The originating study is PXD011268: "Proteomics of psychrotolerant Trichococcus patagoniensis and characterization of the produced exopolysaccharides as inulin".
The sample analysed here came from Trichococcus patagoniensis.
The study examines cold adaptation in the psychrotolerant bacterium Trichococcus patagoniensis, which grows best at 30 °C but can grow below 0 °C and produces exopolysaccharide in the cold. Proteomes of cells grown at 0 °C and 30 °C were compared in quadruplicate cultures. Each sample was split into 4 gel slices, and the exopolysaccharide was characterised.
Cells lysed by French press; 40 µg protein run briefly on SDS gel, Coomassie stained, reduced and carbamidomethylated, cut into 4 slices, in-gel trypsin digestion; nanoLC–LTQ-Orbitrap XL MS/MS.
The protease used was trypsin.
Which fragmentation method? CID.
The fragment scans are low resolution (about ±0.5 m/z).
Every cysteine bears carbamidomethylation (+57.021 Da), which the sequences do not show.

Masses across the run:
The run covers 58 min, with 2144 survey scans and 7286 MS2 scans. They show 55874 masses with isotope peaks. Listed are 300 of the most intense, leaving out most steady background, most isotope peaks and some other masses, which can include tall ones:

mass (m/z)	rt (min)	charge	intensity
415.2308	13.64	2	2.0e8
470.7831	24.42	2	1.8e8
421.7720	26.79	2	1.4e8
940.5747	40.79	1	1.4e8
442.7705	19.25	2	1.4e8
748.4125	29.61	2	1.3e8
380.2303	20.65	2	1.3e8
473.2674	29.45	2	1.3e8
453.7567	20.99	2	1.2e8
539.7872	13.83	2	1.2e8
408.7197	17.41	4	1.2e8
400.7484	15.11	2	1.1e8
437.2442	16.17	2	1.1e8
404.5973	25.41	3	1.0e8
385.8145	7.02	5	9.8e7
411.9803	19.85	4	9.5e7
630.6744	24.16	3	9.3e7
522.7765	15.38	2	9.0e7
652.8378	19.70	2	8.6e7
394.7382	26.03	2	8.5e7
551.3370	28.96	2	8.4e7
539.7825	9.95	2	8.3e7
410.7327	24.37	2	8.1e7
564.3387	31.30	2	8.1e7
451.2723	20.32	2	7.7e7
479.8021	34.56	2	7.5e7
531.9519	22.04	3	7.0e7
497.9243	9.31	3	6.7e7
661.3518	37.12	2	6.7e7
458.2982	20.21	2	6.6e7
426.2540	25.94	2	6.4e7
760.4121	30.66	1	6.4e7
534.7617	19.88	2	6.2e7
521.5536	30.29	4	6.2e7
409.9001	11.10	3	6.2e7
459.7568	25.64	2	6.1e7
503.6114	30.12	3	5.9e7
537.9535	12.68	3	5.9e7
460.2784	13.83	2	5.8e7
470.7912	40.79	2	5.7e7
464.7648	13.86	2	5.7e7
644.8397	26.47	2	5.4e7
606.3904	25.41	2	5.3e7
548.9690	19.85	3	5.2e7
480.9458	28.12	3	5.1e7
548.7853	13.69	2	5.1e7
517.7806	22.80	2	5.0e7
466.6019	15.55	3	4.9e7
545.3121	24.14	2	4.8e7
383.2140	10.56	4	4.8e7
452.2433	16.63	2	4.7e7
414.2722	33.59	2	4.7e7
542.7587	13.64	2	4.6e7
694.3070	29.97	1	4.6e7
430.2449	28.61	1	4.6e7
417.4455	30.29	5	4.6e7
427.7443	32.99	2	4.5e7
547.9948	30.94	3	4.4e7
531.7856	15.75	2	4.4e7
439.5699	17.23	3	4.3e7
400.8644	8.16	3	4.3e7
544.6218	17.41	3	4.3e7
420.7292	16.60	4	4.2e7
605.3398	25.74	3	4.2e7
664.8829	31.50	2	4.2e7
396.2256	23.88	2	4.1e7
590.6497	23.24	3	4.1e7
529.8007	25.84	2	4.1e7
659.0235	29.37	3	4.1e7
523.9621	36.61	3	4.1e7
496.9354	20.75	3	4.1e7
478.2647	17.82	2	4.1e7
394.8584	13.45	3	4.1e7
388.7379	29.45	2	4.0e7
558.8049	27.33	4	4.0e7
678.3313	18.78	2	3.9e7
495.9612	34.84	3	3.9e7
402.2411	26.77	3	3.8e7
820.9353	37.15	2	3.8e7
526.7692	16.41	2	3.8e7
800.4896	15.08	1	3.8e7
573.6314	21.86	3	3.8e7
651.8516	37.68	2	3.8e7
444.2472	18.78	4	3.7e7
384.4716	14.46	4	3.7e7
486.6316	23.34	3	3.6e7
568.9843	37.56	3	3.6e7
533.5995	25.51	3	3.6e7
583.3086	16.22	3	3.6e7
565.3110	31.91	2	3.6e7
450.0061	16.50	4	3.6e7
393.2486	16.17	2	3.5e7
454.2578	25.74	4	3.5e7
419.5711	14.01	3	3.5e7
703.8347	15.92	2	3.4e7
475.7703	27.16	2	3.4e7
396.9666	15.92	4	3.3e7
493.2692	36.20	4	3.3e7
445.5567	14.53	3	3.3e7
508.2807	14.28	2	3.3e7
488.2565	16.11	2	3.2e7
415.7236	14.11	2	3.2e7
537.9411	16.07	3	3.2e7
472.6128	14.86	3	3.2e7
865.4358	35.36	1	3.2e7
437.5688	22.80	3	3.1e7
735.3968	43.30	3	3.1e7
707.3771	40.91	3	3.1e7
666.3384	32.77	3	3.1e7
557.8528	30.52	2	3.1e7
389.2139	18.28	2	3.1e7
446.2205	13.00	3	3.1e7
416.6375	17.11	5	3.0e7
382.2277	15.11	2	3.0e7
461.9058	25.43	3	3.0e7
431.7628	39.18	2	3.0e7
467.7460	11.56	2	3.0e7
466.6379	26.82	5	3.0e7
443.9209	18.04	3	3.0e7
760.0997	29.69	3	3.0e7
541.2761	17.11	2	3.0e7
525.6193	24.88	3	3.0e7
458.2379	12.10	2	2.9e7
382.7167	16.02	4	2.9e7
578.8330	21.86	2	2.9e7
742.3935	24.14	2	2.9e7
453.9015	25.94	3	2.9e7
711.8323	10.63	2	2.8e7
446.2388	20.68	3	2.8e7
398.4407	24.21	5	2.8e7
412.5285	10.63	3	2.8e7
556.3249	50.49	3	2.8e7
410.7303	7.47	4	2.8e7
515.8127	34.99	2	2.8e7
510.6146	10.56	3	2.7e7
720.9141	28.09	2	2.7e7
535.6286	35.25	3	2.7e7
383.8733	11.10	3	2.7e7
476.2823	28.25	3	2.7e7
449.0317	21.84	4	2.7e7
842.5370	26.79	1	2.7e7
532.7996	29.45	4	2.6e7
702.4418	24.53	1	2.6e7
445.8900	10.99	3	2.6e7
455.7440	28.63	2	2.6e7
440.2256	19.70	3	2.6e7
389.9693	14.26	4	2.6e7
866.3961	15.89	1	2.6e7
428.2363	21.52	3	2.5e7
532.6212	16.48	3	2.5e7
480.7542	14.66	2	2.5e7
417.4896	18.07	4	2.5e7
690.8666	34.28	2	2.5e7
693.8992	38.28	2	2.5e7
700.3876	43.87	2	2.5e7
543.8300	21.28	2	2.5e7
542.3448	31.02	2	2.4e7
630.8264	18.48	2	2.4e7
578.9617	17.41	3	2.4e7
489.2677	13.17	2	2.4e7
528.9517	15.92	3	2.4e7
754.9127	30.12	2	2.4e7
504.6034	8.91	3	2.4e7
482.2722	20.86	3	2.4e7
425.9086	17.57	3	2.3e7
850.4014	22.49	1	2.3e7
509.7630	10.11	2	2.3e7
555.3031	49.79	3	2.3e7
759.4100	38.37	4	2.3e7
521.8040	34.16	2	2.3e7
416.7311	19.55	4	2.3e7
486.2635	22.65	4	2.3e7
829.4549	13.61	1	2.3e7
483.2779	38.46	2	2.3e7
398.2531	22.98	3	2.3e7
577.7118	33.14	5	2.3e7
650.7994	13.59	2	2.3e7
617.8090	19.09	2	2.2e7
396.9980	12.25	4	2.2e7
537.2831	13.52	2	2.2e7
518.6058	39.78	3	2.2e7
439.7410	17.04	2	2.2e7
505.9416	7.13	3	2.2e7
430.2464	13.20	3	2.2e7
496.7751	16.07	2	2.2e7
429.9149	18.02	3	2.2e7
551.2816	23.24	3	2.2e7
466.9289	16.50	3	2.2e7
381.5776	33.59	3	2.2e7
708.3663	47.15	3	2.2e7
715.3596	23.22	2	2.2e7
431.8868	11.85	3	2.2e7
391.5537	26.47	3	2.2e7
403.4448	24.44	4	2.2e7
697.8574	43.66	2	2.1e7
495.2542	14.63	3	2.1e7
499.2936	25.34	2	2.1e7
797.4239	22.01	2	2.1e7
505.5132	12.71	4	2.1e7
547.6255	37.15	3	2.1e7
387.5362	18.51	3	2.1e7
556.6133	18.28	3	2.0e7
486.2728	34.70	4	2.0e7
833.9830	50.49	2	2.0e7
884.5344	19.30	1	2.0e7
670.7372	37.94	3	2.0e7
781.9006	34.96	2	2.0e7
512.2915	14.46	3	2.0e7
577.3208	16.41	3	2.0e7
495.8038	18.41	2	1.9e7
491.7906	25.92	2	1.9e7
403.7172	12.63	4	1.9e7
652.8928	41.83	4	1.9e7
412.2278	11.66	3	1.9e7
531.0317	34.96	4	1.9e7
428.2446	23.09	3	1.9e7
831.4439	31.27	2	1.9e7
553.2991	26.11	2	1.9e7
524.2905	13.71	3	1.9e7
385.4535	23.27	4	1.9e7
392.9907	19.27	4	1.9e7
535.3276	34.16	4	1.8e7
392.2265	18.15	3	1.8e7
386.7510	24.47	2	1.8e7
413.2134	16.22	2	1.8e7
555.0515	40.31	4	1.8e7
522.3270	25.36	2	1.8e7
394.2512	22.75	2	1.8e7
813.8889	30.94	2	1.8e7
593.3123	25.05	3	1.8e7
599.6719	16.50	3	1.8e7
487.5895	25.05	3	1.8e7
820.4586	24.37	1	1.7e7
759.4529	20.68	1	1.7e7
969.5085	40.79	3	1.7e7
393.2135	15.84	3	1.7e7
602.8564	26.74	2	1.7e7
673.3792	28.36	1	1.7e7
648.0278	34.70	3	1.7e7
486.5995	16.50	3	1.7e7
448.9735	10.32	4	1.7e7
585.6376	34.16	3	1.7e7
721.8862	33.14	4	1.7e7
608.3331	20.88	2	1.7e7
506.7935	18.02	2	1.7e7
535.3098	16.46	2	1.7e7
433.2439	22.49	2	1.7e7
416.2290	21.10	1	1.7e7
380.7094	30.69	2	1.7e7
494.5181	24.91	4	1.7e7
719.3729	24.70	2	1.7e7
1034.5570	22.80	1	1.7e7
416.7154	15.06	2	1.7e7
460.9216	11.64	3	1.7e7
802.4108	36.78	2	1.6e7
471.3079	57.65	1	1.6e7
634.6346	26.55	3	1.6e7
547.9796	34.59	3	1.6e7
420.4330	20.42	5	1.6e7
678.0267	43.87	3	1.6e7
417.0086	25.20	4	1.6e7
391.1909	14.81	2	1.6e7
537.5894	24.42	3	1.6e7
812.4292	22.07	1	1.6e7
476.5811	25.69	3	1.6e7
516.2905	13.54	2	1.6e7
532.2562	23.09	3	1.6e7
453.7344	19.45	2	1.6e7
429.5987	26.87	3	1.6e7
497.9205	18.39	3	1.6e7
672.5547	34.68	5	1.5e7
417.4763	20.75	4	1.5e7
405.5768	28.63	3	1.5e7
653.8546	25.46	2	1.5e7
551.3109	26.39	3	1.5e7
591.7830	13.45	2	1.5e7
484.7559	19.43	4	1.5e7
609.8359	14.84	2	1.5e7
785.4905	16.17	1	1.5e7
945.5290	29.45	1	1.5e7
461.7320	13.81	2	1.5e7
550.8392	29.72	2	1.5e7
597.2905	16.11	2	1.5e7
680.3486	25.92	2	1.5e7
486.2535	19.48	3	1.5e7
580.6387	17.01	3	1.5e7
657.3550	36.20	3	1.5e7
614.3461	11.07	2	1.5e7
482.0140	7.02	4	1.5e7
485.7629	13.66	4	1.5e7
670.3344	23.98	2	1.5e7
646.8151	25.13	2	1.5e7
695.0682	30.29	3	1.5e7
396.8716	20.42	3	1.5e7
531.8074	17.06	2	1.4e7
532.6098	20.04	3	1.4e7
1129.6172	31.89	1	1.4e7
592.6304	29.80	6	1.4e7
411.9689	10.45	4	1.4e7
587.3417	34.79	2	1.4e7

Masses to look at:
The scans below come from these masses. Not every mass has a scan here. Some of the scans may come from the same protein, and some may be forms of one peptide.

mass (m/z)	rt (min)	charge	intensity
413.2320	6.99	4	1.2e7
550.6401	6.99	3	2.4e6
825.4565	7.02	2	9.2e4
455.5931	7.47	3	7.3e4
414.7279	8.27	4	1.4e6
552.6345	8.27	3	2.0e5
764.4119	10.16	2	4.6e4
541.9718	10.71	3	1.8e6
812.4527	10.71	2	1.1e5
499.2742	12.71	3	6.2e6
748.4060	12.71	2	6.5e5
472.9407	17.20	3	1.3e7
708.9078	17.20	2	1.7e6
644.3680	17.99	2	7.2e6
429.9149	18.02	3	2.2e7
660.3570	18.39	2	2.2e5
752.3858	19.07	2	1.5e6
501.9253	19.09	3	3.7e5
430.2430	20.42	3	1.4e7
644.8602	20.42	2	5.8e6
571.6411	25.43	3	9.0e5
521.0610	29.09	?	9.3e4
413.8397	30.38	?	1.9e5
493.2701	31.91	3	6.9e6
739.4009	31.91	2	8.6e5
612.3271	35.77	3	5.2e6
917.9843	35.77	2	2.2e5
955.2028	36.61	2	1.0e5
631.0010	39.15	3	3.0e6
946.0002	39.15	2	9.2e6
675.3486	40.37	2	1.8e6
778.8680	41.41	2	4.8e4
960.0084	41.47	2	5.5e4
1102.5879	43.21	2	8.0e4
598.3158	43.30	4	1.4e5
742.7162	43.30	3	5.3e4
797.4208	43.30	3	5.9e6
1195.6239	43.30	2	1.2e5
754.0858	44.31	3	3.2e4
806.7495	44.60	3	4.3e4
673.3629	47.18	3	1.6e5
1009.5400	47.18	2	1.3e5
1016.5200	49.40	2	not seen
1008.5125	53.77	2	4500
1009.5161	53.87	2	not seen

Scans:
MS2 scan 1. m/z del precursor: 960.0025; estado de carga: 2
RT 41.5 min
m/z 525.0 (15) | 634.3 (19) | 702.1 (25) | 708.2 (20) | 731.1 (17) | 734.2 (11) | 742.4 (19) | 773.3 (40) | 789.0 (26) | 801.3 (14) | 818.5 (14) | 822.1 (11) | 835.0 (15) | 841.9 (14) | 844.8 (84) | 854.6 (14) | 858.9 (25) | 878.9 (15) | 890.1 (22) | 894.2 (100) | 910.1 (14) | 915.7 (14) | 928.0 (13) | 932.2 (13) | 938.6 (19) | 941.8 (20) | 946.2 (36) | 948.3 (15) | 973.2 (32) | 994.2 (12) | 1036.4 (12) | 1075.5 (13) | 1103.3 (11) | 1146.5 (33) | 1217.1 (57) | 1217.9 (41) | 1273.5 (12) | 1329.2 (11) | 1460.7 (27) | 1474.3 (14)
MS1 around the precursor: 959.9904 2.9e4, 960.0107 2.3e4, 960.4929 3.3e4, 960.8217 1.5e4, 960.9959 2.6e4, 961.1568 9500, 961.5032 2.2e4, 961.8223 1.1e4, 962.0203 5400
Peak labels:
702.1,y7
773.3,y8 +A
973.2,y10 +EA
634.3,b6
946.2,b9 +KAI
1075.5,b10 +E
1146.5,b11 +A
1460.7,b15
734.2,a7 or y15-H2O^2
844.8,b17^2 or y9
Interpretation: FSEAAQKAIEAAGGT[Formyl]VEVI - 35%
From: Large ribosomal subunit protein uL15 (rplO, A0A2T5IP64), if the peptide is right

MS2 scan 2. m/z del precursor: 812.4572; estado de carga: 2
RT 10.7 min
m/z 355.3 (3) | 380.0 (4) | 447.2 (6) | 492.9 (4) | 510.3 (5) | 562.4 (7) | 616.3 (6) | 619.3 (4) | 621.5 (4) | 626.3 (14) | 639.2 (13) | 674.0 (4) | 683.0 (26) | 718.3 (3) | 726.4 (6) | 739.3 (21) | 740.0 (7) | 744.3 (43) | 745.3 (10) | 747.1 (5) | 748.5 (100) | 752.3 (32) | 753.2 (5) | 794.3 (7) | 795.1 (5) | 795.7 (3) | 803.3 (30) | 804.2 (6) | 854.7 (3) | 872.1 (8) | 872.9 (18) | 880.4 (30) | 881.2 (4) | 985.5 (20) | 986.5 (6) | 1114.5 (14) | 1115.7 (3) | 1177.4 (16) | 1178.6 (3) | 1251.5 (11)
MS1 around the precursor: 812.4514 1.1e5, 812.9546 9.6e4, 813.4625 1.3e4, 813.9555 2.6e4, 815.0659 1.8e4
Peak labels:
447.2,y4
744.3,y7 +PAE
985.5,y9 +LK
1114.5,y10 +E
1251.5,y11 +H
626.3,y11^2
683.0,y12^2 +L
510.3,b4
639.2,b5 +E
752.3,b6 +L
880.4,b7 +K
739.3,b13^2
726.4,y7-H2O
803.3,parent-H2O^2
745.3,y7 M+1
753.2,b6 M+1
881.2,b7 M+1
986.5,y9 M+1
Interpretation: MKLHELKPAEGSRK - 99%
From: Large ribosomal subunit protein uL15 (rplO, A0A2T5IP64)

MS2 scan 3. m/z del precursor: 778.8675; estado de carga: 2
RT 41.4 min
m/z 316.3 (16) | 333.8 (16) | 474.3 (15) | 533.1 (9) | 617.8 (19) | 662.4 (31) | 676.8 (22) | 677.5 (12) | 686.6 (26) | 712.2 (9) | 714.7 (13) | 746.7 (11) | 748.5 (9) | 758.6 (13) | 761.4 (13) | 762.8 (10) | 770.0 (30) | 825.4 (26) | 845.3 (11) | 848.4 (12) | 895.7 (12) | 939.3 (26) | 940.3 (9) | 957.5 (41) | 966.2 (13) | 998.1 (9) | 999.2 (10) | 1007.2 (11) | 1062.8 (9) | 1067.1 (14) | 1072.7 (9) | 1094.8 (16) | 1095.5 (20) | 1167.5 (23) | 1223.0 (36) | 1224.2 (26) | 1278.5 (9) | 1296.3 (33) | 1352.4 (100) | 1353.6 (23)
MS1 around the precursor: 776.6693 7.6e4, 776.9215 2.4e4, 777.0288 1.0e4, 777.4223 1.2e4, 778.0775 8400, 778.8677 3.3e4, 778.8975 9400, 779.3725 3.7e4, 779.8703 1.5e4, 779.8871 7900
Peak labels:
533.1,y4
662.4,y5 +E
825.4,y6 +Y
939.3,y7 +N
1167.5,y9 +DL
1296.3,y10 +E
1095.5,b9
1352.4,b11 +KE
676.8,b11^2
1278.5,y10-H2O
770.0,parent-H2O^2
940.3,y7 M+1
1353.6,b11 M+1
Interpretation: LFEDLNYEAKEW - 99%
From: Pseudouridine synthase (C8U37_11830, A0A2T5IEI8)

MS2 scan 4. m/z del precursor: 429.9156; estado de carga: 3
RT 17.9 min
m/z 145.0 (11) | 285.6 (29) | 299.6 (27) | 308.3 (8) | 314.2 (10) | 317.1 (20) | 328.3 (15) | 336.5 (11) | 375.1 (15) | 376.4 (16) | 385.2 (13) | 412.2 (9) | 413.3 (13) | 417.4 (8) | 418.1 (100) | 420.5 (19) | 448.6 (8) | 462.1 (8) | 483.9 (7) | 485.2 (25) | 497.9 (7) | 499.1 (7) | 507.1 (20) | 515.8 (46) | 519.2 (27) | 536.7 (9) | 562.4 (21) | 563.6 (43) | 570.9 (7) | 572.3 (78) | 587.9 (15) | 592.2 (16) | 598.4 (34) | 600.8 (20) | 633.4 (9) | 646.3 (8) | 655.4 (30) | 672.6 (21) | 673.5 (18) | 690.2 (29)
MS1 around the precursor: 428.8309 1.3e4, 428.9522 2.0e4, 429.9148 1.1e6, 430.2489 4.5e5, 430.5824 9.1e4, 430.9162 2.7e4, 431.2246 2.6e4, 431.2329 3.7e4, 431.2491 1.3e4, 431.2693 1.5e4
Peak labels:
375.1,y3 +VEK
462.1,y4 +S
519.2,y5 +G
633.4,y6 +N
317.1,y6^2
690.2,y7 +G
515.8,y10^2 +KVL
572.3,y11^2 +I
600.8,y12^2 +G
145.0,b2 +SG
485.2,b5 +IKV
598.4,b6 +L
299.6,b6^2
655.4,b7 +G
328.3,b7^2
385.2,b8^2 +N
308.3,y6-H2O^2
497.9,b11-H2O^2
562.4,b12-H2O^2
Interpretation: SGIKVLGNGSVEK - 99%
From: Large ribosomal subunit protein uL15 (rplO, A0A2T5IP64)

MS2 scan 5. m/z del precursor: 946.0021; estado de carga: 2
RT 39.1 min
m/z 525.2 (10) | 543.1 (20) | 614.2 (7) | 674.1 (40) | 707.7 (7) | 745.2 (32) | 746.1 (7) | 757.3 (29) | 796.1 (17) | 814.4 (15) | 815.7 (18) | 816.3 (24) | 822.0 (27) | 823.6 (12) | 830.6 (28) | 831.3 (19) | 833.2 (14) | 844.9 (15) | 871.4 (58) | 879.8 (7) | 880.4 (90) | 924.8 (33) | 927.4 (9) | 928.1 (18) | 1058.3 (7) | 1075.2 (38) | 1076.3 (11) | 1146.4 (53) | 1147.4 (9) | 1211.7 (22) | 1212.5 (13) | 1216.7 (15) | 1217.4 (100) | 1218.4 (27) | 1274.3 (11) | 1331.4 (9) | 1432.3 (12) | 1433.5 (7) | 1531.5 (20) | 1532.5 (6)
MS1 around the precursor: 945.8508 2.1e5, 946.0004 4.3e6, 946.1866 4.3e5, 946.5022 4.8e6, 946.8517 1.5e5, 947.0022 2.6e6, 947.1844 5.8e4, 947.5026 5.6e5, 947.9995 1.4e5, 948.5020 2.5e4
Peak labels:
674.1,y7
745.2,y8 +A
816.3,y9 +A
833.2,b8
1075.2,b10 +IE
1146.4,b11 +A
1217.4,b12 +A
1331.4,b14 +GG
1531.5,b16 +TV
880.4,b18^2 +EV
543.1,y5-NH3
927.4,y10-H2O
707.7,b15-H2O^2
871.4,b18-H2O^2
746.1,y8 M+1
1076.3,b10 M+1
1147.4,b11 M+1
1218.4,b12 M+1
1532.5,b16 M+1
Interpretation: FSEAAQKAIEAAGGTVEVI - 99%
From: Large ribosomal subunit protein uL15 (rplO, A0A2T5IP64)

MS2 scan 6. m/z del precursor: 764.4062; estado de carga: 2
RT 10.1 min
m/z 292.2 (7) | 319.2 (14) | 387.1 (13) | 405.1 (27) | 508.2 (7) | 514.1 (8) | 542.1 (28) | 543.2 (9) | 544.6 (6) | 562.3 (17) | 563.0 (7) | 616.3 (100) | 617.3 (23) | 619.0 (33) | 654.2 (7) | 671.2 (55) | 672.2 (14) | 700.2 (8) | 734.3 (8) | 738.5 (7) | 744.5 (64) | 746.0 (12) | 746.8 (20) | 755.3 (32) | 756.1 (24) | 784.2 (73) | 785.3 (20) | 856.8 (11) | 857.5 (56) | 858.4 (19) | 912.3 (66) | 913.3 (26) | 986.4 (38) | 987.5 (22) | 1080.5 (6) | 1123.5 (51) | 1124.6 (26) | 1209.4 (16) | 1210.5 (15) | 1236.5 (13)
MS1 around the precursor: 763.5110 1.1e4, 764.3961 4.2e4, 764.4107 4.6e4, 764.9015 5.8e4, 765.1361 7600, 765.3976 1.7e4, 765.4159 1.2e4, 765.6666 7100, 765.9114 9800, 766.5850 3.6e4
Peak labels:
319.2,y3 +GSR
616.3,y6 +PAE
744.5,y7 +K
857.5,y8 +L
986.4,y9 +E
1123.5,y10 +H
562.3,y10^2
1236.5,y11 +L
619.0,y11^2
292.2,b2 +M[Dioxidation]K
405.1,b3 +L
542.1,b4 +H
671.2,b5 +E
784.2,b6 +L
912.3,b7 +K
1080.5,b9 +PA
1209.4,b10 +E
387.1,b3-H2O
654.2,b5-NH3
514.1,a4
755.3,parent-H2O^2
543.2,b4 M+1
617.3,y6 M+1
672.2,b5 M+1
785.3,b6 M+1
858.4,y8 M+1
913.3,b7 M+1
987.5,y9 M+1
1124.6,y10 M+1
1210.5,b10 M+1
Interpretation: M[Dioxidation]KLHELKPAEGSR - 85%
From: Large ribosomal subunit protein uL15 (rplO, A0A2T5IP64)

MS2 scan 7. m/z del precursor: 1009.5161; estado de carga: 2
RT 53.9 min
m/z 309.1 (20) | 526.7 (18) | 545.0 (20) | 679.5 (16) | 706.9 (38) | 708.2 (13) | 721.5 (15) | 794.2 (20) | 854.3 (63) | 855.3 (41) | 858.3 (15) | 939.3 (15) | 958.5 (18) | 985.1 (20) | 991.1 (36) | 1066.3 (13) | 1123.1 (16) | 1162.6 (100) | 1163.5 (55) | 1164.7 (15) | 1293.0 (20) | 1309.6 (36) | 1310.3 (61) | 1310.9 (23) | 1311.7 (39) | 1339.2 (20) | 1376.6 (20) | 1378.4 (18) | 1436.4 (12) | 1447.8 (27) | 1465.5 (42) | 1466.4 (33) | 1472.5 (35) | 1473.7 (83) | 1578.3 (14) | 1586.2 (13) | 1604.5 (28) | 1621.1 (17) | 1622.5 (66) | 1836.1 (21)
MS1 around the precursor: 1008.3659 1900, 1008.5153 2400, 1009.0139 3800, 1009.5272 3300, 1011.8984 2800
Peak labels:
721.5,y7
1162.6,y12
1309.6,y13 +F
1472.5,y14 +Y
706.9,b6
854.3,b7 +F
1066.3,b9 +PD
1465.5,b14
1376.6,b13-H2O
855.3,b7 M+1
1163.5,y12 M+1
1466.4,b14 M+1
Interpretation: DMALLYFPDGATVAGVFTK selected as M+2 - 90%
From: Arginine biosynthesis bifunctional protein ArgJ (argJ, A0A2T5IIL9)

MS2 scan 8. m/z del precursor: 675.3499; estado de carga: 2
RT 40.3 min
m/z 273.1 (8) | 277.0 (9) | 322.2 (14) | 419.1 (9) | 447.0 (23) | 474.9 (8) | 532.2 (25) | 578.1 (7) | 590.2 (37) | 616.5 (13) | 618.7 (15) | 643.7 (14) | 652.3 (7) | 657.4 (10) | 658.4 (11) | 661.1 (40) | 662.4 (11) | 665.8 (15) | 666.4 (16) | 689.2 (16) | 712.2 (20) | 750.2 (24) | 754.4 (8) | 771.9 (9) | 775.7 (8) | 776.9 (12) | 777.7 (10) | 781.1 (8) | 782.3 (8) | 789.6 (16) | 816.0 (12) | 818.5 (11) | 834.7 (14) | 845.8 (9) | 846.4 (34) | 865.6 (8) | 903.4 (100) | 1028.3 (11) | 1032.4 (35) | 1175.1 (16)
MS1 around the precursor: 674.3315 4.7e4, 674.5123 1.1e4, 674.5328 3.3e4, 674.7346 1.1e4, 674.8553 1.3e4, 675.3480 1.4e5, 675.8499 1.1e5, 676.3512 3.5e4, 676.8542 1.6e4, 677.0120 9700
Peak labels:
322.2,y2 +FR
532.2,y4 +PL
661.1,y5 +T[Formyl]
846.4,y7 +GQ
903.4,y8 +G
1032.4,y9 +E
590.2,y10^2 +F
618.7,y11^2 +G
447.0,b4
689.2,b7 +GGQ
818.5,b8 +T[Formyl]
1028.3,b10 +PL
419.1,a4
666.4,parent-H2O^2
Interpretation: LGFEGGQT[Formyl]PLFR - 90%
From: Large ribosomal subunit protein uL15 (rplO, A0A2T5IP64)

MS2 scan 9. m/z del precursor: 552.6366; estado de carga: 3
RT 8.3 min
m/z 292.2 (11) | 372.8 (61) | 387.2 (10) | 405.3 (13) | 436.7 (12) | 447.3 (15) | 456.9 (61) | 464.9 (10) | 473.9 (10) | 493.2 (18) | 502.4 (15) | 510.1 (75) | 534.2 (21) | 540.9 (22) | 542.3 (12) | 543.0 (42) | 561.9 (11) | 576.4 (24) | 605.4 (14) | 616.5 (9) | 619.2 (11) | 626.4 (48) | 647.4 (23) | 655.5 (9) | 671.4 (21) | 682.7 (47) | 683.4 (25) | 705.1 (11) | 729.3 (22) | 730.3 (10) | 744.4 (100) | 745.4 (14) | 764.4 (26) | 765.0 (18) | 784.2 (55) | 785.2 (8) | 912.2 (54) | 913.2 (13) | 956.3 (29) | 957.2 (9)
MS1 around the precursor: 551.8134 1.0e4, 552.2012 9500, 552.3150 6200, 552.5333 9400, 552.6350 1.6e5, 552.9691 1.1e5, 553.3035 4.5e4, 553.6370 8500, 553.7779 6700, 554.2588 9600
Relative to scan 2, this peptide measures about 31.99 Da heavier. Recurring here: scan 2's y4, y7, y11^2 and y12^2. Shifted by that mass: scan 2's b4 to 542.3, b5 to 671.4.
Peak labels:
447.3,y4
576.4,y5 +E
647.4,y6 +A
744.4,y7 +P
372.8,y7^2
436.7,y8^2 +K
493.2,y9^2 +L
626.4,y11^2 +HE
682.7,y12^2 +L
292.2,b2 +M[Dioxidation]K
405.3,b3 +L
542.3,b4 +H
671.4,b5 +E
456.9,b7^2 +LK
540.9,b9^2 +PA
605.4,b10^2 +E
387.2,b3-H2O
745.4,y7 M+1
Interpretation: M[Dioxidation]KLHELKPAEGSRK - 85%
From: Large ribosomal subunit protein uL15 (rplO, A0A2T5IP64)

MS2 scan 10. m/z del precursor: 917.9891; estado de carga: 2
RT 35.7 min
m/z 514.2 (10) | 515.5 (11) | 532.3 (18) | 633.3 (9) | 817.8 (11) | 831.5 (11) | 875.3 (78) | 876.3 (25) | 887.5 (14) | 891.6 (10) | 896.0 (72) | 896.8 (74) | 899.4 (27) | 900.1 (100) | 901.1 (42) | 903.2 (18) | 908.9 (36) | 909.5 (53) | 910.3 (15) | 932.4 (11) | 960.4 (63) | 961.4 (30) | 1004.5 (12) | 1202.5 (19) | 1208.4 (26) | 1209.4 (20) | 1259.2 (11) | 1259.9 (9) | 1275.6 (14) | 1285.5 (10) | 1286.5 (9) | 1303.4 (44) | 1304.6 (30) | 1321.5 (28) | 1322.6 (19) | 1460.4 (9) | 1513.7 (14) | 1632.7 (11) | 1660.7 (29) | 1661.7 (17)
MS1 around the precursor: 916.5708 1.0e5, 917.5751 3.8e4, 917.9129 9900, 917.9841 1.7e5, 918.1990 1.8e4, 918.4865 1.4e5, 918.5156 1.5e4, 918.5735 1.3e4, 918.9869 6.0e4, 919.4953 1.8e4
Against scan 8, this peptide measures about 485.28 Da heavier. The peaks in common include scan 8's y4. Shifted by that mass: scan 8's b8 to 1303.4 (b14 here), b10 to 1513.7 (b16 here).
Peak labels:
532.3,y4
633.3,y5 +T
875.3,y8 +GGQ
1004.5,y9 +E
1208.4,y11 +GF
1321.5,y12 +L
817.8,y15^2 +GVR
831.5,b9
960.4,b10 +E
1202.5,b13 +GGQ
1303.4,b14 +T
1513.7,b16 +PL
1660.7,b17 +F
1285.5,b14-H2O
932.4,a10
1275.6,a14
1632.7,a17
514.2,b6 or y4-H2O
908.9,parent-H2O^2
876.3,y8 M+1
961.4,b10 M+1
1209.4,y11 M+1
1304.6,b14 M+1
1322.6,y12 M+1
1661.7,b17 M+1
Interpretation: SGGGVRLGFEGGQTPLFR - 99%
From: Large ribosomal subunit protein uL15 (rplO, A0A2T5IP64)

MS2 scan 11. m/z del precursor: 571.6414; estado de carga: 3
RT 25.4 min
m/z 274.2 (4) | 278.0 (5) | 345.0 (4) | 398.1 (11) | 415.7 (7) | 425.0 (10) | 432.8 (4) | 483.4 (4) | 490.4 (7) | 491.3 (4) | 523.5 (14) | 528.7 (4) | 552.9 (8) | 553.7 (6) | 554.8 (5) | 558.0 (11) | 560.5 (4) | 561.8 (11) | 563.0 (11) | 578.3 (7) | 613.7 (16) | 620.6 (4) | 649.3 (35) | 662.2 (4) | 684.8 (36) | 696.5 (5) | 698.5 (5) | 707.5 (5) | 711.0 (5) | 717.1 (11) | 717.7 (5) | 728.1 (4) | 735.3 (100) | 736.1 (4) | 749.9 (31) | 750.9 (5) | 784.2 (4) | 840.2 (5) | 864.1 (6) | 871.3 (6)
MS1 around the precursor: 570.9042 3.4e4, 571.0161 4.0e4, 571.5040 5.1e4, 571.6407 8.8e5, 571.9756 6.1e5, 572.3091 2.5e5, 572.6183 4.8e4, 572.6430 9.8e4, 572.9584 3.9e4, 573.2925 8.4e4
Peak labels:
871.3,y9
613.7,y13^2
649.3,y14^2 +A
684.8,y15^2 +A
735.3,y16^2 +T
523.5,y17^3 +V
345.0,b4
558.0,b7 +AAA
398.1,b5-H2O
Interpretation: SGVTAAAGVQAAGIHAGFK - 90%
From: Arginine biosynthesis bifunctional protein ArgJ (argJ, A0A2T5IIL9)

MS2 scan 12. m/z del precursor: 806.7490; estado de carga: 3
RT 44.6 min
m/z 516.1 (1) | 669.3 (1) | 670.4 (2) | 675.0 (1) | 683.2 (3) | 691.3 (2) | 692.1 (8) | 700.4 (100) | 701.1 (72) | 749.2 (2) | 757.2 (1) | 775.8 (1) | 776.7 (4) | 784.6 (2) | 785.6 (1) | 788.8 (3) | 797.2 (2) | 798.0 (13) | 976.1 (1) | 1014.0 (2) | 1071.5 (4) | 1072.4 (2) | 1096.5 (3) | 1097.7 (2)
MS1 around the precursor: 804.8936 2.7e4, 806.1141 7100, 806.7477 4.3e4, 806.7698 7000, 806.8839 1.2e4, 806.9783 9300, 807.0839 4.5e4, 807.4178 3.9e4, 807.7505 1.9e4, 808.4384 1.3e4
Peak labels:
1071.5,y20^2
700.4,b13^2
798.0,y15-H2O^2
692.1,b13-H2O^2
Interpretation: FEDGT[Formyl]EVTPALLVETGIVKDEK - 10% or FEDGTEVT[Formyl]PALLVETGIVKDEK - 10% or FEDGTEVTPALLVET[Formyl]GIVKDEK - 10%
The fragments leave the site open.
From: Large ribosomal subunit protein uL15 (rplO, A0A2T5IP64), if the peptide is right

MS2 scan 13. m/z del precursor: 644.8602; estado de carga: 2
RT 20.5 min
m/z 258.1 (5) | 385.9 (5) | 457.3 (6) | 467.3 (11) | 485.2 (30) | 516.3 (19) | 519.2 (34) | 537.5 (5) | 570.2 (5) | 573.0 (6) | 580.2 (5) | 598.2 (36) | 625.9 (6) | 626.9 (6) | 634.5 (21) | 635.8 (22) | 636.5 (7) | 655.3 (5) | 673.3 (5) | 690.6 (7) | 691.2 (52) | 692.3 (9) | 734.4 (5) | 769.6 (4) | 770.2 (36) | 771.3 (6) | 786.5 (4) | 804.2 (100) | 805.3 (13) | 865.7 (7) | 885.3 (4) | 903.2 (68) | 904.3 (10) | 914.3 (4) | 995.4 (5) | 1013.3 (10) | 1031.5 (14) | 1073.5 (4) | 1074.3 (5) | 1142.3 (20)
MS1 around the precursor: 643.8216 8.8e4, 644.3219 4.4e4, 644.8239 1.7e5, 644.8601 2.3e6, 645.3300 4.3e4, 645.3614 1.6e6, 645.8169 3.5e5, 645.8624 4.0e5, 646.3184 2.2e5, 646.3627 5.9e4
Against scan 4, the neutral mass is about 0.98 Da heavier. Recurring here: that scan's b5, b6, b7, y5 and y10^2.
Peak labels:
519.2,y5
691.2,y7 +GN[Deamidated]
804.2,y8 +L
903.2,y9 +V
1031.5,y10 +K
516.3,y10^2
385.9,b4
485.2,b5 +V
598.2,b6 +L
655.3,b7 +G
770.2,b8 +N[Deamidated]
914.3,b10 +GS
1013.3,b11 +V
1142.3,b12 +E
673.3,y7-H2O
885.3,y9-H2O
467.3,b5-H2O
580.2,b6-H2O
995.4,b11-H2O
457.3,a5
570.2,a6
635.8,parent-H2O^2
692.3,y7 M+1
771.3,b8 M+1
805.3,y8 M+1
904.3,y9 M+1
Interpretation: SGIKVLGN[Deamidated]GSVEK - 99%
From: Large ribosomal subunit protein uL15 (rplO, A0A2T5IP64)

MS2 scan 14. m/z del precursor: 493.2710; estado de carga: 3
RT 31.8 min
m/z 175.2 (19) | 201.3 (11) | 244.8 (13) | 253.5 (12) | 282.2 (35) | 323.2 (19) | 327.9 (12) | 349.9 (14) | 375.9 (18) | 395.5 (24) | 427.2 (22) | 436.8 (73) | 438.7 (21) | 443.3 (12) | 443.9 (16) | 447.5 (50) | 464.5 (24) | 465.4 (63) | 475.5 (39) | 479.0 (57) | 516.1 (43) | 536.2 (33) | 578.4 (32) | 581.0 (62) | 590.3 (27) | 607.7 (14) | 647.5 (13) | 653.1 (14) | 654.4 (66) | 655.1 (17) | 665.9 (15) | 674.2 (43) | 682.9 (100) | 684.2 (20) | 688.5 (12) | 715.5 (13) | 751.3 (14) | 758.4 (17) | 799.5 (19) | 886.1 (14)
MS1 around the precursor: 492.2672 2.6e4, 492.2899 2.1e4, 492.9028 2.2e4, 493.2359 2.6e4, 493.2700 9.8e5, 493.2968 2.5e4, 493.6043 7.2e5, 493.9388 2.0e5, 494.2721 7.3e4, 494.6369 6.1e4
Peak labels:
175.2,y1 +R
688.5,y5
516.1,y9^2
581.0,y10^2 +E
654.4,y11^2 +F
436.8,y11^3
682.9,y12^2 +G
395.5,y6^2 or b8^2
Interpretation: LGFEGGQTPLFRR - 98%
From: Large ribosomal subunit protein uL15 (rplO, A0A2T5IP64)

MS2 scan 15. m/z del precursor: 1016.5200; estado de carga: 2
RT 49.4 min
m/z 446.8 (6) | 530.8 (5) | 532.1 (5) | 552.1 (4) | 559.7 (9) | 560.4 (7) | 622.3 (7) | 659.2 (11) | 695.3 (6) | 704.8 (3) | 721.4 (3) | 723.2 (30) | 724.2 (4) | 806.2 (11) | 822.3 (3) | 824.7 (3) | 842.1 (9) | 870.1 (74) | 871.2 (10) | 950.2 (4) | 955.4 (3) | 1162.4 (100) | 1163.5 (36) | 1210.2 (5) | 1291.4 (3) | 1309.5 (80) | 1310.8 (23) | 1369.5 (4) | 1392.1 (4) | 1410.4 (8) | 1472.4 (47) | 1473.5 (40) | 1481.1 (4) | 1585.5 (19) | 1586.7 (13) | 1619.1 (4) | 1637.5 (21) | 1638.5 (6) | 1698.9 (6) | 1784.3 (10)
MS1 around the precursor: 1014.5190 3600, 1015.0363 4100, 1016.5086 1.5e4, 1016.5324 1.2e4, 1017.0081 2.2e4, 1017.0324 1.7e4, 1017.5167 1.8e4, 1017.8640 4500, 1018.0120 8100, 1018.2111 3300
Peak labels:
622.3,y6
721.4,y7 +V
822.3,y8 +T
1162.4,y12
1309.5,y13 +F
1472.4,y14 +Y
1585.5,y15 +L
1698.9,y16 +L
446.8,b4
723.2,b6 +LY
870.1,b7 +F
1210.2,b11
1410.4,b13 +TV
1637.5,b16 +AGV
1291.4,y13-H2O
532.1,a5
695.3,a6
842.1,a7
724.2,b6 M+1
871.2,b7 M+1
1163.5,y12 M+1
1473.5,y14 M+1
1586.7,y15 M+1
1638.5,b16 M+1
Interpretation: DM[Oxidation]ALLYFPDGATVAGVFTK - 99%
From: Arginine biosynthesis bifunctional protein ArgJ (argJ, A0A2T5IIL9)

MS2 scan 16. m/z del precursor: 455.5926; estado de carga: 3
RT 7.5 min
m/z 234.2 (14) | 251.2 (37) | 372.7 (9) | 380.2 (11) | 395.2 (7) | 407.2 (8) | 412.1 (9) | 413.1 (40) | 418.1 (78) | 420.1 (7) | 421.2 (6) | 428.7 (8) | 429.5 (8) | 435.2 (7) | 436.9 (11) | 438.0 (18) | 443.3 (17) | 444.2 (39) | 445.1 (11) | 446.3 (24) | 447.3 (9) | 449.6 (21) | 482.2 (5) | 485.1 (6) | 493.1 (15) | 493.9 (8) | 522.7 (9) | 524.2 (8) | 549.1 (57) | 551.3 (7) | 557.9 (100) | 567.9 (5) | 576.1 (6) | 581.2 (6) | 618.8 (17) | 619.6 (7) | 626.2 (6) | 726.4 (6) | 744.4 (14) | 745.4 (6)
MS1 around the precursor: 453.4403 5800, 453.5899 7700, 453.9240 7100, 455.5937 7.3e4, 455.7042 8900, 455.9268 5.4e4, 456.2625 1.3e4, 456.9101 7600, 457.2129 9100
Compared with scan 2, this peptide measures about 259.14 Da lighter. Recurring here: that scan's y4, y7 and y11^2. Moved by the same mass: that scan's b4 to 251.2 (b2 here), b5 to 380.2 (b3 here).
Peak labels:
447.3,y4
744.4,y7 +PAE
372.7,y7^2
436.9,y8^2 +K
557.9,y10^2 +EL
626.2,y11^2 +H
418.1,y11^3
251.2,b2 +LH
380.2,b3 +E
395.2,b7^2
726.4,y7-H2O
449.6,parent-H2O^3
745.4,y7 M+1
Interpretation: LHELKPAEGSRK - 99%
From: Large ribosomal subunit protein uL15 (rplO, A0A2T5IP64)

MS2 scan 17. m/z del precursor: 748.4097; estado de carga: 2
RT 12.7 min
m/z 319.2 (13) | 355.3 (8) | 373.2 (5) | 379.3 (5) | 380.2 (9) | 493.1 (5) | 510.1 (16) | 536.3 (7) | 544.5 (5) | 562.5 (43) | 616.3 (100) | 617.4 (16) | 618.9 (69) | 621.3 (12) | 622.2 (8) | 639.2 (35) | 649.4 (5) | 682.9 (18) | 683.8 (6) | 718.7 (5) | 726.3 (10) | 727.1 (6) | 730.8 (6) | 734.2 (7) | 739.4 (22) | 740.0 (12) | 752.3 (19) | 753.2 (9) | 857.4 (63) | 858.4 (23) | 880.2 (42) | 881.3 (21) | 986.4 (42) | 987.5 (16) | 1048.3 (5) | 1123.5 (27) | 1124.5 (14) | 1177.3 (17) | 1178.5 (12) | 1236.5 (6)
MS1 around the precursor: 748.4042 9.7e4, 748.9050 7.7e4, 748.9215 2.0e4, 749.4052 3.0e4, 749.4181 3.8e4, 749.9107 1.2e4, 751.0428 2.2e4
Against scan 6, this peptide measures about 31.99 Da lighter. The peaks in common include scan 6's y3, y6, y8, y9, y10, y10^2, y11 and y11^2. Shifted by that mass: scan 6's b3 to 373.2, b4 to 510.1, b5 to 639.2, b6 to 752.3, b7 to 880.2.
Peak labels:
319.2,y3 +GSR
616.3,y6 +PAE
857.4,y8 +LK
986.4,y9 +E
1123.5,y10 +H
562.5,y10^2
1236.5,y11 +L
618.9,y11^2
682.9,y12^2 +K
373.2,b3 +MKL
510.1,b4 +H
639.2,b5 +E
752.3,b6 +L
880.2,b7 +K
1048.3,b9 +PA
1177.3,b10 +E
726.3,y7-H2O
355.3,b3-H2O
493.1,b4-NH3
621.3,b5-H2O
734.2,b6-H2O
739.4,parent-H2O^2
617.4,y6 M+1
727.1,y7-H2O M+1
753.2,b6 M+1
858.4,y8 M+1
881.3,b7 M+1
987.5,y9 M+1
1124.5,y10 M+1
1178.5,b10 M+1
Interpretation: MKLHELKPAEGSR - 99%
From: Large ribosomal subunit protein uL15 (rplO, A0A2T5IP64)

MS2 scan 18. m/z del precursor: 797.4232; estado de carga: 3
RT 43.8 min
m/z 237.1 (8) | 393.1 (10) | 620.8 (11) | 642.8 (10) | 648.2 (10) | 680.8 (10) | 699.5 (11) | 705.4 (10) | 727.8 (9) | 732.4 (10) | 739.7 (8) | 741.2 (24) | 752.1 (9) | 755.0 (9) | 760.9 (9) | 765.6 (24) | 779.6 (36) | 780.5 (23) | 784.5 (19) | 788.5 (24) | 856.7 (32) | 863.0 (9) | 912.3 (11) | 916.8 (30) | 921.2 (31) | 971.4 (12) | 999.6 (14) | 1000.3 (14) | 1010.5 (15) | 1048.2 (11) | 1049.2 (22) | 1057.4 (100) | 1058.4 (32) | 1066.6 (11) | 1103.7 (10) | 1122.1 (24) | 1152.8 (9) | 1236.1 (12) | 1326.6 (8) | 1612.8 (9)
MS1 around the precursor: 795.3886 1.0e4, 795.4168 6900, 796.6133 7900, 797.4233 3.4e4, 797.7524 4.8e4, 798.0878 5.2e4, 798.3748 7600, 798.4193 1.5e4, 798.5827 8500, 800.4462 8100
Peak labels:
788.5,y7
1612.8,y15
856.7,y16^2 +V
921.2,y17^2 +E
971.4,y18^2 +T
648.2,y18^3
1000.3,y19^2 +G
1057.4,y20^2 +D
1122.1,y21^2 +E
912.3,y17-H2O^2
1049.2,b20-H2O^2 or y20-NH3^2
Interpretation: FEDGTEVTPALLVETGIVKDEK - 90%
From: Large ribosomal subunit protein uL15 (rplO, A0A2T5IP64)

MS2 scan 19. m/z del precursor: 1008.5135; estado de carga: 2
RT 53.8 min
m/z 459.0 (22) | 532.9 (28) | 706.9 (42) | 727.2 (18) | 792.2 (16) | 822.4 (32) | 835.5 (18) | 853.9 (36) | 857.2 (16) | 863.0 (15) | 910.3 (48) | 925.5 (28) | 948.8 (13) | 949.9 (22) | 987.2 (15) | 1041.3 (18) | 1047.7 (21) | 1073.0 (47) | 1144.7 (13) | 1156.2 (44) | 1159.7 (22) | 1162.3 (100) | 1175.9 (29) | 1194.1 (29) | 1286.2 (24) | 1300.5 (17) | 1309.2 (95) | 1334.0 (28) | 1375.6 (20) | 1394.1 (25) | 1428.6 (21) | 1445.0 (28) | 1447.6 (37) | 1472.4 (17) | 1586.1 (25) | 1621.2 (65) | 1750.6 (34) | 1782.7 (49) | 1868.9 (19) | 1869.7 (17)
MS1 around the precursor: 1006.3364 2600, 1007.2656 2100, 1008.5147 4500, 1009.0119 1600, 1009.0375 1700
Against scan 15, this peptide measures about 16.01 Da lighter. Recurring here: scan 15's y8, y12, y13 and y14. Moved by the same mass: scan 15's b6 to 706.9, b11 to 1194.1.
Peak labels:
822.4,y8
1162.3,y12
1309.2,y13 +F
1472.4,y14 +Y
706.9,b6
1194.1,b11
1750.6,b17-H2O
532.9,y11^2 or y5-H2O
Interpretation: DMALLYFPDGATVAGVFTK - 90%
From: Arginine biosynthesis bifunctional protein ArgJ (argJ, A0A2T5IIL9)

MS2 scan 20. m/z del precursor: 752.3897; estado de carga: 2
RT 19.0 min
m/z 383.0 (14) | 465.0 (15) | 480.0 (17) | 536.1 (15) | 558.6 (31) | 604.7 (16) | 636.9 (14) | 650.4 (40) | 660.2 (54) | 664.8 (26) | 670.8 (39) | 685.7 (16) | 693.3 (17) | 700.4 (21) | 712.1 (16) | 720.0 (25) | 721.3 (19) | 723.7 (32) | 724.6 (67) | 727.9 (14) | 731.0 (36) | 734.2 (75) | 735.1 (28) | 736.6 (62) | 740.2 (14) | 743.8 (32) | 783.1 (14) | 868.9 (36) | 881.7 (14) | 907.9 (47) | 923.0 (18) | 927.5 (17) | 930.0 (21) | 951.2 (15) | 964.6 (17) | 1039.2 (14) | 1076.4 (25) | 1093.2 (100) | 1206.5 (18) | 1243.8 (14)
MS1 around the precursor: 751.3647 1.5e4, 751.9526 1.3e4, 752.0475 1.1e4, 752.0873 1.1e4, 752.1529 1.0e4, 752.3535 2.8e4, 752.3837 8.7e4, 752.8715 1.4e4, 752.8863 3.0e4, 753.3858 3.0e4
Peak labels:
465.0,y4
536.1,y5 +A
650.4,y6 +N
721.3,y7 +A
1093.2,y11
1206.5,y12 +I
660.2,y13^2 +L
1076.4,y11-NH3
743.8,parent-H2O^2
Interpretation: AILINSGNANACTGK - 99%
From: Arginine biosynthesis bifunctional protein ArgJ (argJ, A0A2T5IIL9)

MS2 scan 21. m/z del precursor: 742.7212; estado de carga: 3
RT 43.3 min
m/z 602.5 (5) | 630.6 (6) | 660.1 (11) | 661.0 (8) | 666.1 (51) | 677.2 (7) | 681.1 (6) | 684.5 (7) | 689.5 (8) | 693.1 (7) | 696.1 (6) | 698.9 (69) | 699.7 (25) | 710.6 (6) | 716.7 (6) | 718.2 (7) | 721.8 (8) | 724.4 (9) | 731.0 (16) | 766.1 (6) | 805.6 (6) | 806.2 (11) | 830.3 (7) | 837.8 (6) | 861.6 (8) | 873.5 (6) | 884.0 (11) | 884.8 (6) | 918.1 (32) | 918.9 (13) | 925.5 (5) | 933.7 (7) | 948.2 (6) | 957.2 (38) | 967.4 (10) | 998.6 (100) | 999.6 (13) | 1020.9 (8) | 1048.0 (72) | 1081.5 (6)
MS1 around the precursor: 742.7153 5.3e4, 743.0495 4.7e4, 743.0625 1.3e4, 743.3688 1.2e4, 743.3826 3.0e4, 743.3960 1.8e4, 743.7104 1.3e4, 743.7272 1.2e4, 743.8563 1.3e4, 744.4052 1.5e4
Peak labels: nothing assigned
Interpretation: no peptide assigned

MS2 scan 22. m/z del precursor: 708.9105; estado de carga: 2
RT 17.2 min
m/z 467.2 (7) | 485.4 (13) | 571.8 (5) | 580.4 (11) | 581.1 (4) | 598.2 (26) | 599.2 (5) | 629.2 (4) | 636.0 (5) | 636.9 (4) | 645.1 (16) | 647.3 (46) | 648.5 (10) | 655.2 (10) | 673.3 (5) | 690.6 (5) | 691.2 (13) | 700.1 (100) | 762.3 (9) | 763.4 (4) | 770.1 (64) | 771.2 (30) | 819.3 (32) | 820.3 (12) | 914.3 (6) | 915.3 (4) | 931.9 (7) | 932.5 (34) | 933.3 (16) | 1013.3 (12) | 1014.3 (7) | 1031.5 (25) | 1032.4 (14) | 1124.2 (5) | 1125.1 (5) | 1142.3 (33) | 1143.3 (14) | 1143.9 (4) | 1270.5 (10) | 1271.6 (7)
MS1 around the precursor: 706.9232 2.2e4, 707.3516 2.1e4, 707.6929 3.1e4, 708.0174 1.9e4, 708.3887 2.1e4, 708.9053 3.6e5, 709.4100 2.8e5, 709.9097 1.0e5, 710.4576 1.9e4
Against scan 13, this peptide measures about 128.10 Da heavier. Recurring here: scan 13's b6, b7, b8, b11 and b12. Shifted by that mass: scan 13's y5 to 647.3 (y6 here), y7 to 819.3 (y8 here), y8 to 932.5 (y9 here), y9 to 1031.5 (y10 here).
Peak labels:
647.3,y6
762.3,y7 +N[Deamidated]
819.3,y8 +G
932.5,y9 +L
1031.5,y10 +V
598.2,b6
655.2,b7 +G
770.1,b8 +N[Deamidated]
1013.3,b11 +GSV
1142.3,b12 +E
1270.5,b13 +K
629.2,y6-H2O
467.2,b5-H2O
581.1,b6-NH3
580.4,y11^2 or b6-H2O
700.1,parent-H2O^2
599.2,b6 M+1
763.4,y7 M+1
771.2,b8 M+1
820.3,y8 M+1
933.3,y9 M+1
1014.3,b11 M+1
1032.4,y10 M+1
1143.3,b12 M+1
1271.6,b13 M+1
Interpretation: SGIKVLGN[Deamidated]GSVEKK - 98%
From: Large ribosomal subunit protein uL15 (rplO, A0A2T5IP64)

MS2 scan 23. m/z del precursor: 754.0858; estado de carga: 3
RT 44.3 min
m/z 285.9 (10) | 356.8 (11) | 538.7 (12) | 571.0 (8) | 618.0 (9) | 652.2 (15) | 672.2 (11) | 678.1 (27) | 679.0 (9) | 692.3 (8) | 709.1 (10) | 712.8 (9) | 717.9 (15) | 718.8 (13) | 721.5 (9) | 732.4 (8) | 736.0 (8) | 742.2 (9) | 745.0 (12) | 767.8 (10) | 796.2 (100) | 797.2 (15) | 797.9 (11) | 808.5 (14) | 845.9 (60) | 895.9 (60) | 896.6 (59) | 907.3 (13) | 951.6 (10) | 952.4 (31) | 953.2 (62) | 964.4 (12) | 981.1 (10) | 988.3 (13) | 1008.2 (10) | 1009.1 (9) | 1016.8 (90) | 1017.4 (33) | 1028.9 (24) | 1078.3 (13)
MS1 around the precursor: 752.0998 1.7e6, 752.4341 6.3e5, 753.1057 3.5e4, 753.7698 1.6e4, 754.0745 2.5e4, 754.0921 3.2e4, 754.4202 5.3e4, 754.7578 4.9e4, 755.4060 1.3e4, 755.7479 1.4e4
Peak labels:
618.0,y10^2
717.9,y12^2 +VT
767.8,y13^2 +V
796.2,y14^2 +G
845.9,y15^2 +V
895.9,y16^2 +T
952.4,y17^2 +L
988.3,y18^2 +A
1016.8,y19^2 +G
808.5,b9-H2O
Interpretation: DLGALTVGVVTRPFTFEGPKR - 99%
From: Cell division protein FtsZ (ftsZ, A0A2T5IR51)

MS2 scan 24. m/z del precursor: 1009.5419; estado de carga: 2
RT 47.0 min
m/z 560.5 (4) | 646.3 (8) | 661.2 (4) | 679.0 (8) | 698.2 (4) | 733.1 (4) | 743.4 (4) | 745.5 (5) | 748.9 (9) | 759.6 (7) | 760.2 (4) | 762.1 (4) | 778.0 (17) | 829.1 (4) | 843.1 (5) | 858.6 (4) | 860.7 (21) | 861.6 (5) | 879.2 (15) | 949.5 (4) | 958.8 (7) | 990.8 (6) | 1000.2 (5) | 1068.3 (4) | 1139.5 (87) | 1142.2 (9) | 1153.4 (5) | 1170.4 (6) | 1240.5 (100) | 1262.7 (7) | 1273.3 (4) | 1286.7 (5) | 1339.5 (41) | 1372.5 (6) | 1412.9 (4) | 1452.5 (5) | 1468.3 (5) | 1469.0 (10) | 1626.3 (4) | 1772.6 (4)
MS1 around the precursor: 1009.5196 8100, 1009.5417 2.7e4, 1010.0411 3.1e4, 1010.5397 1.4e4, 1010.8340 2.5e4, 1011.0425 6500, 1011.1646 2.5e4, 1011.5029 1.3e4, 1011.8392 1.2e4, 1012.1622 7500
Peak labels:
646.3,y6
745.5,y7 +V
1139.5,y11
1240.5,y12 +T
1339.5,y13 +V
1469.0,y14 +E
679.0,b6
778.0,b7 +V
879.2,b8 +T
1273.3,b12
1372.5,b13 +V
1772.6,b17
760.2,b7-H2O
1142.2,b11-H2O
Interpretation: FEDGTEVTPALLVETGIVK - 90%
From: Large ribosomal subunit protein uL15 (rplO, A0A2T5IP64)

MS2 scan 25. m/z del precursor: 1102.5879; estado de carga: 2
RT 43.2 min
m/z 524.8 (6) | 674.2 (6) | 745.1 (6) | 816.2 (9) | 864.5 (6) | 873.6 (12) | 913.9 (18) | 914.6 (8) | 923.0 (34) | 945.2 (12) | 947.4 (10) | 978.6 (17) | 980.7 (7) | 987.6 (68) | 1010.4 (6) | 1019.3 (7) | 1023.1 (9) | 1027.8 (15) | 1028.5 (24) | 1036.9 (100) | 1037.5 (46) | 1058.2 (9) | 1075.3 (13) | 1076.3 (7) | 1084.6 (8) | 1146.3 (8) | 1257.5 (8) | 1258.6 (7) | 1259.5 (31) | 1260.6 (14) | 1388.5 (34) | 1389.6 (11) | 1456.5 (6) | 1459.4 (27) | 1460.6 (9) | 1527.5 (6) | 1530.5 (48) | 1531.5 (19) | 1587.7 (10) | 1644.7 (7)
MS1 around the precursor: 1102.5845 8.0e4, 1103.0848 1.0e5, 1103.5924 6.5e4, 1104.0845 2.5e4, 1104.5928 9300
Against scan 5, this peptide measures about 313.17 Da heavier. Recurring here: scan 5's y7, y8 and y9. Moved by the same mass: scan 5's b8 to 1146.3 (b11 here), b10 to 1388.5 (b13 here), b11 to 1459.4 (b14 here), b12 to 1530.5 (b15 here), b14 to 1644.7 (b17 here).
Peak labels:
674.2,y7
745.1,y8 +A
816.2,y9 +A
945.2,y10 +E
1257.5,y13 +KAI
1456.5,y15 +AQ
1527.5,y16 +A
1010.4,y20^2
947.4,b9
1075.3,b10 +K
1146.3,b11 +A
1259.5,b12 +I
1388.5,b13 +E
1459.4,b14 +A
1530.5,b15 +A
1587.7,b16 +G
1644.7,b17 +G
923.0,b19^2 +TV
987.6,b20^2 +E
1036.9,b21^2 +V
1058.2,y11 or b10-NH3
1076.3,b10 M+1
1258.6,y13 M+1
1260.6,b12 M+1
1389.6,b13 M+1
1460.6,b14 M+1
1531.5,b15 M+1
Interpretation: ANKFSEAAQKAIEAAGGTVEVI - 99%
From: Large ribosomal subunit protein uL15 (rplO, A0A2T5IP64)

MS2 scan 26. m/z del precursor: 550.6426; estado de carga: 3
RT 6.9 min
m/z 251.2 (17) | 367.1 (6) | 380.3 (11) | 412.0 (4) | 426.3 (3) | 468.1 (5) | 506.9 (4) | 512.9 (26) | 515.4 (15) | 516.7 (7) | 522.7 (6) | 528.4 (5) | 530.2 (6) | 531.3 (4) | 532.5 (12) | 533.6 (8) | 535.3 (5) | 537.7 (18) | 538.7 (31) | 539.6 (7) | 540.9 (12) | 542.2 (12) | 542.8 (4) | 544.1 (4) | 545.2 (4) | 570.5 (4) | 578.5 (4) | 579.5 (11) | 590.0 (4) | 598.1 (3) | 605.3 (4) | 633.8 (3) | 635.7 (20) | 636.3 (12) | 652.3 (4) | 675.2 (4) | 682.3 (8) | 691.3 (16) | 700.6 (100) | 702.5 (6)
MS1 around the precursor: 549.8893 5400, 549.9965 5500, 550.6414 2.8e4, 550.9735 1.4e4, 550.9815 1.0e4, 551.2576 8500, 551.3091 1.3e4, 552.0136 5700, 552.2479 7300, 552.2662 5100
Against scan 16, the neutral mass is about 285.15 Da heavier. The peaks in common include scan 16's b2 and b3. Moved by the same mass, divided by the ion's charge: scan 16's y7^2 to 515.4 (y9^2 here), y8^2 to 579.5 (y10^2 here), y10^2 to 700.6 (y12^2 here).
Peak labels:
515.4,y9^2
579.5,y10^2 +K
635.7,y11^2 +L
700.6,y12^2 +E
251.2,b2 +LH
380.3,b3 +E
Interpretation: LHELKPAEGSRKER - 90%
From: Large ribosomal subunit protein uL15 (rplO, A0A2T5IP64)

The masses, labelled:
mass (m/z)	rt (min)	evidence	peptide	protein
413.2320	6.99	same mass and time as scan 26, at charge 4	LHELKPAEGSRKER	rplO
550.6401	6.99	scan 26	LHELKPAEGSRKER	rplO
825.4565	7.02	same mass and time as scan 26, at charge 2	LHELKPAEGSRKER	rplO
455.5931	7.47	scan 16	LHELKPAEGSRK	rplO
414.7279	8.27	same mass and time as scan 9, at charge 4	M[Dioxidation]KLHELKPAEGSRK	rplO
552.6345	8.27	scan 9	M[Dioxidation]KLHELKPAEGSRK	rplO
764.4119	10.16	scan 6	M[Dioxidation]KLHELKPAEGSR	rplO
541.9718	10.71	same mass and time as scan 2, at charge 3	MKLHELKPAEGSRK	rplO
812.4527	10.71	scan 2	MKLHELKPAEGSRK	rplO
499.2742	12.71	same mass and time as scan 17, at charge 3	MKLHELKPAEGSR	rplO
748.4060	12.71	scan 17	MKLHELKPAEGSR	rplO
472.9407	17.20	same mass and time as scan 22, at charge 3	SGIKVLGN[Deamidated]GSVEKK	rplO
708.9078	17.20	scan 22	SGIKVLGN[Deamidated]GSVEKK	rplO
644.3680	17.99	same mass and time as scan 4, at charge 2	SGIKVLGNGSVEK	rplO
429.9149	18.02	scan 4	SGIKVLGNGSVEK	rplO
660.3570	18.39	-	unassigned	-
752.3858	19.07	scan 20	AILINSGNANACTGK	argJ
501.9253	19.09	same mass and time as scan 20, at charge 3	AILINSGNANACTGK	argJ
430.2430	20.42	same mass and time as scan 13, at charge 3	SGIKVLGN[Deamidated]GSVEK	rplO
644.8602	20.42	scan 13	SGIKVLGN[Deamidated]GSVEK	rplO
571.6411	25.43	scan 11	SGVTAAAGVQAAGIHAGFK	argJ
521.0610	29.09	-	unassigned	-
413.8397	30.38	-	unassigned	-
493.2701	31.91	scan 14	LGFEGGQTPLFRR	rplO
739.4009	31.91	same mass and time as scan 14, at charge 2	LGFEGGQTPLFRR	rplO
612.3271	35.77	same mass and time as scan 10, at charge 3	SGGGVRLGFEGGQTPLFR	rplO
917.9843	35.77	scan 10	SGGGVRLGFEGGQTPLFR	rplO
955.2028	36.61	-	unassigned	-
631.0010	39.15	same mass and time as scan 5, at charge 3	FSEAAQKAIEAAGGTVEVI	rplO
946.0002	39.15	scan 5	FSEAAQKAIEAAGGTVEVI	rplO
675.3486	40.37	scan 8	LGFEGGQT[Formyl]PLFR	rplO
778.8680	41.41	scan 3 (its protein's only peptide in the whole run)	LFEDLNYEAKEW	Pseudouridine synthase (A0A2T5IEI8) (rests on one peptide)
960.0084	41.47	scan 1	FSEAAQKAIEAAGGT[Formyl]VEVI (only a guess)	rplO, if the peptide is right
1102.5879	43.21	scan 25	ANKFSEAAQKAIEAAGGTVEVI	rplO
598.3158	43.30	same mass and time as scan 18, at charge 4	FEDGTEVTPALLVETGIVKDEK	rplO
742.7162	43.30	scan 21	unassigned	-
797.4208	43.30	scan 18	FEDGTEVTPALLVETGIVKDEK	rplO
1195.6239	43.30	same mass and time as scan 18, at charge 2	FEDGTEVTPALLVETGIVKDEK	rplO
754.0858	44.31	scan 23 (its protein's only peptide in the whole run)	DLGALTVGVVTRPFTFEGPKR	ftsZ (rests on one peptide)
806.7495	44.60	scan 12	FEDGT[Formyl]EVTPALLVETGIVKDEK (only a guess)	rplO, if the peptide is right
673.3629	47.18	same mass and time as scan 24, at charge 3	FEDGTEVTPALLVETGIVK	rplO
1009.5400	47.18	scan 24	FEDGTEVTPALLVETGIVK	rplO
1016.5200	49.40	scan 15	DM[Oxidation]ALLYFPDGATVAGVFTK	argJ
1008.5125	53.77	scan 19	DMALLYFPDGATVAGVFTK	argJ
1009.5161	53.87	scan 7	DMALLYFPDGATVAGVFTK selected as M+2	argJ

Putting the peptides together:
- Scans 2, 4, 5, 6, 8, 9, 10, 13, 14, 16, 17, 18, 22, 24, 25 and 26: 13 peptides of Large ribosomal subunit protein uL15 (rplO, A0A2T5IP64). These scans cover residues 1-16, 42-60, 85-120 and 125-146 of its 146 residues. Scans 1 and 12 may belong here too.
- Scans 7, 11, 15, 19 and 20: 3 peptides of Arginine biosynthesis bifunctional protein ArgJ (argJ, A0A2T5IIL9). These scans cover residues 8-26, 31-49 and 72-86 of its 408 residues.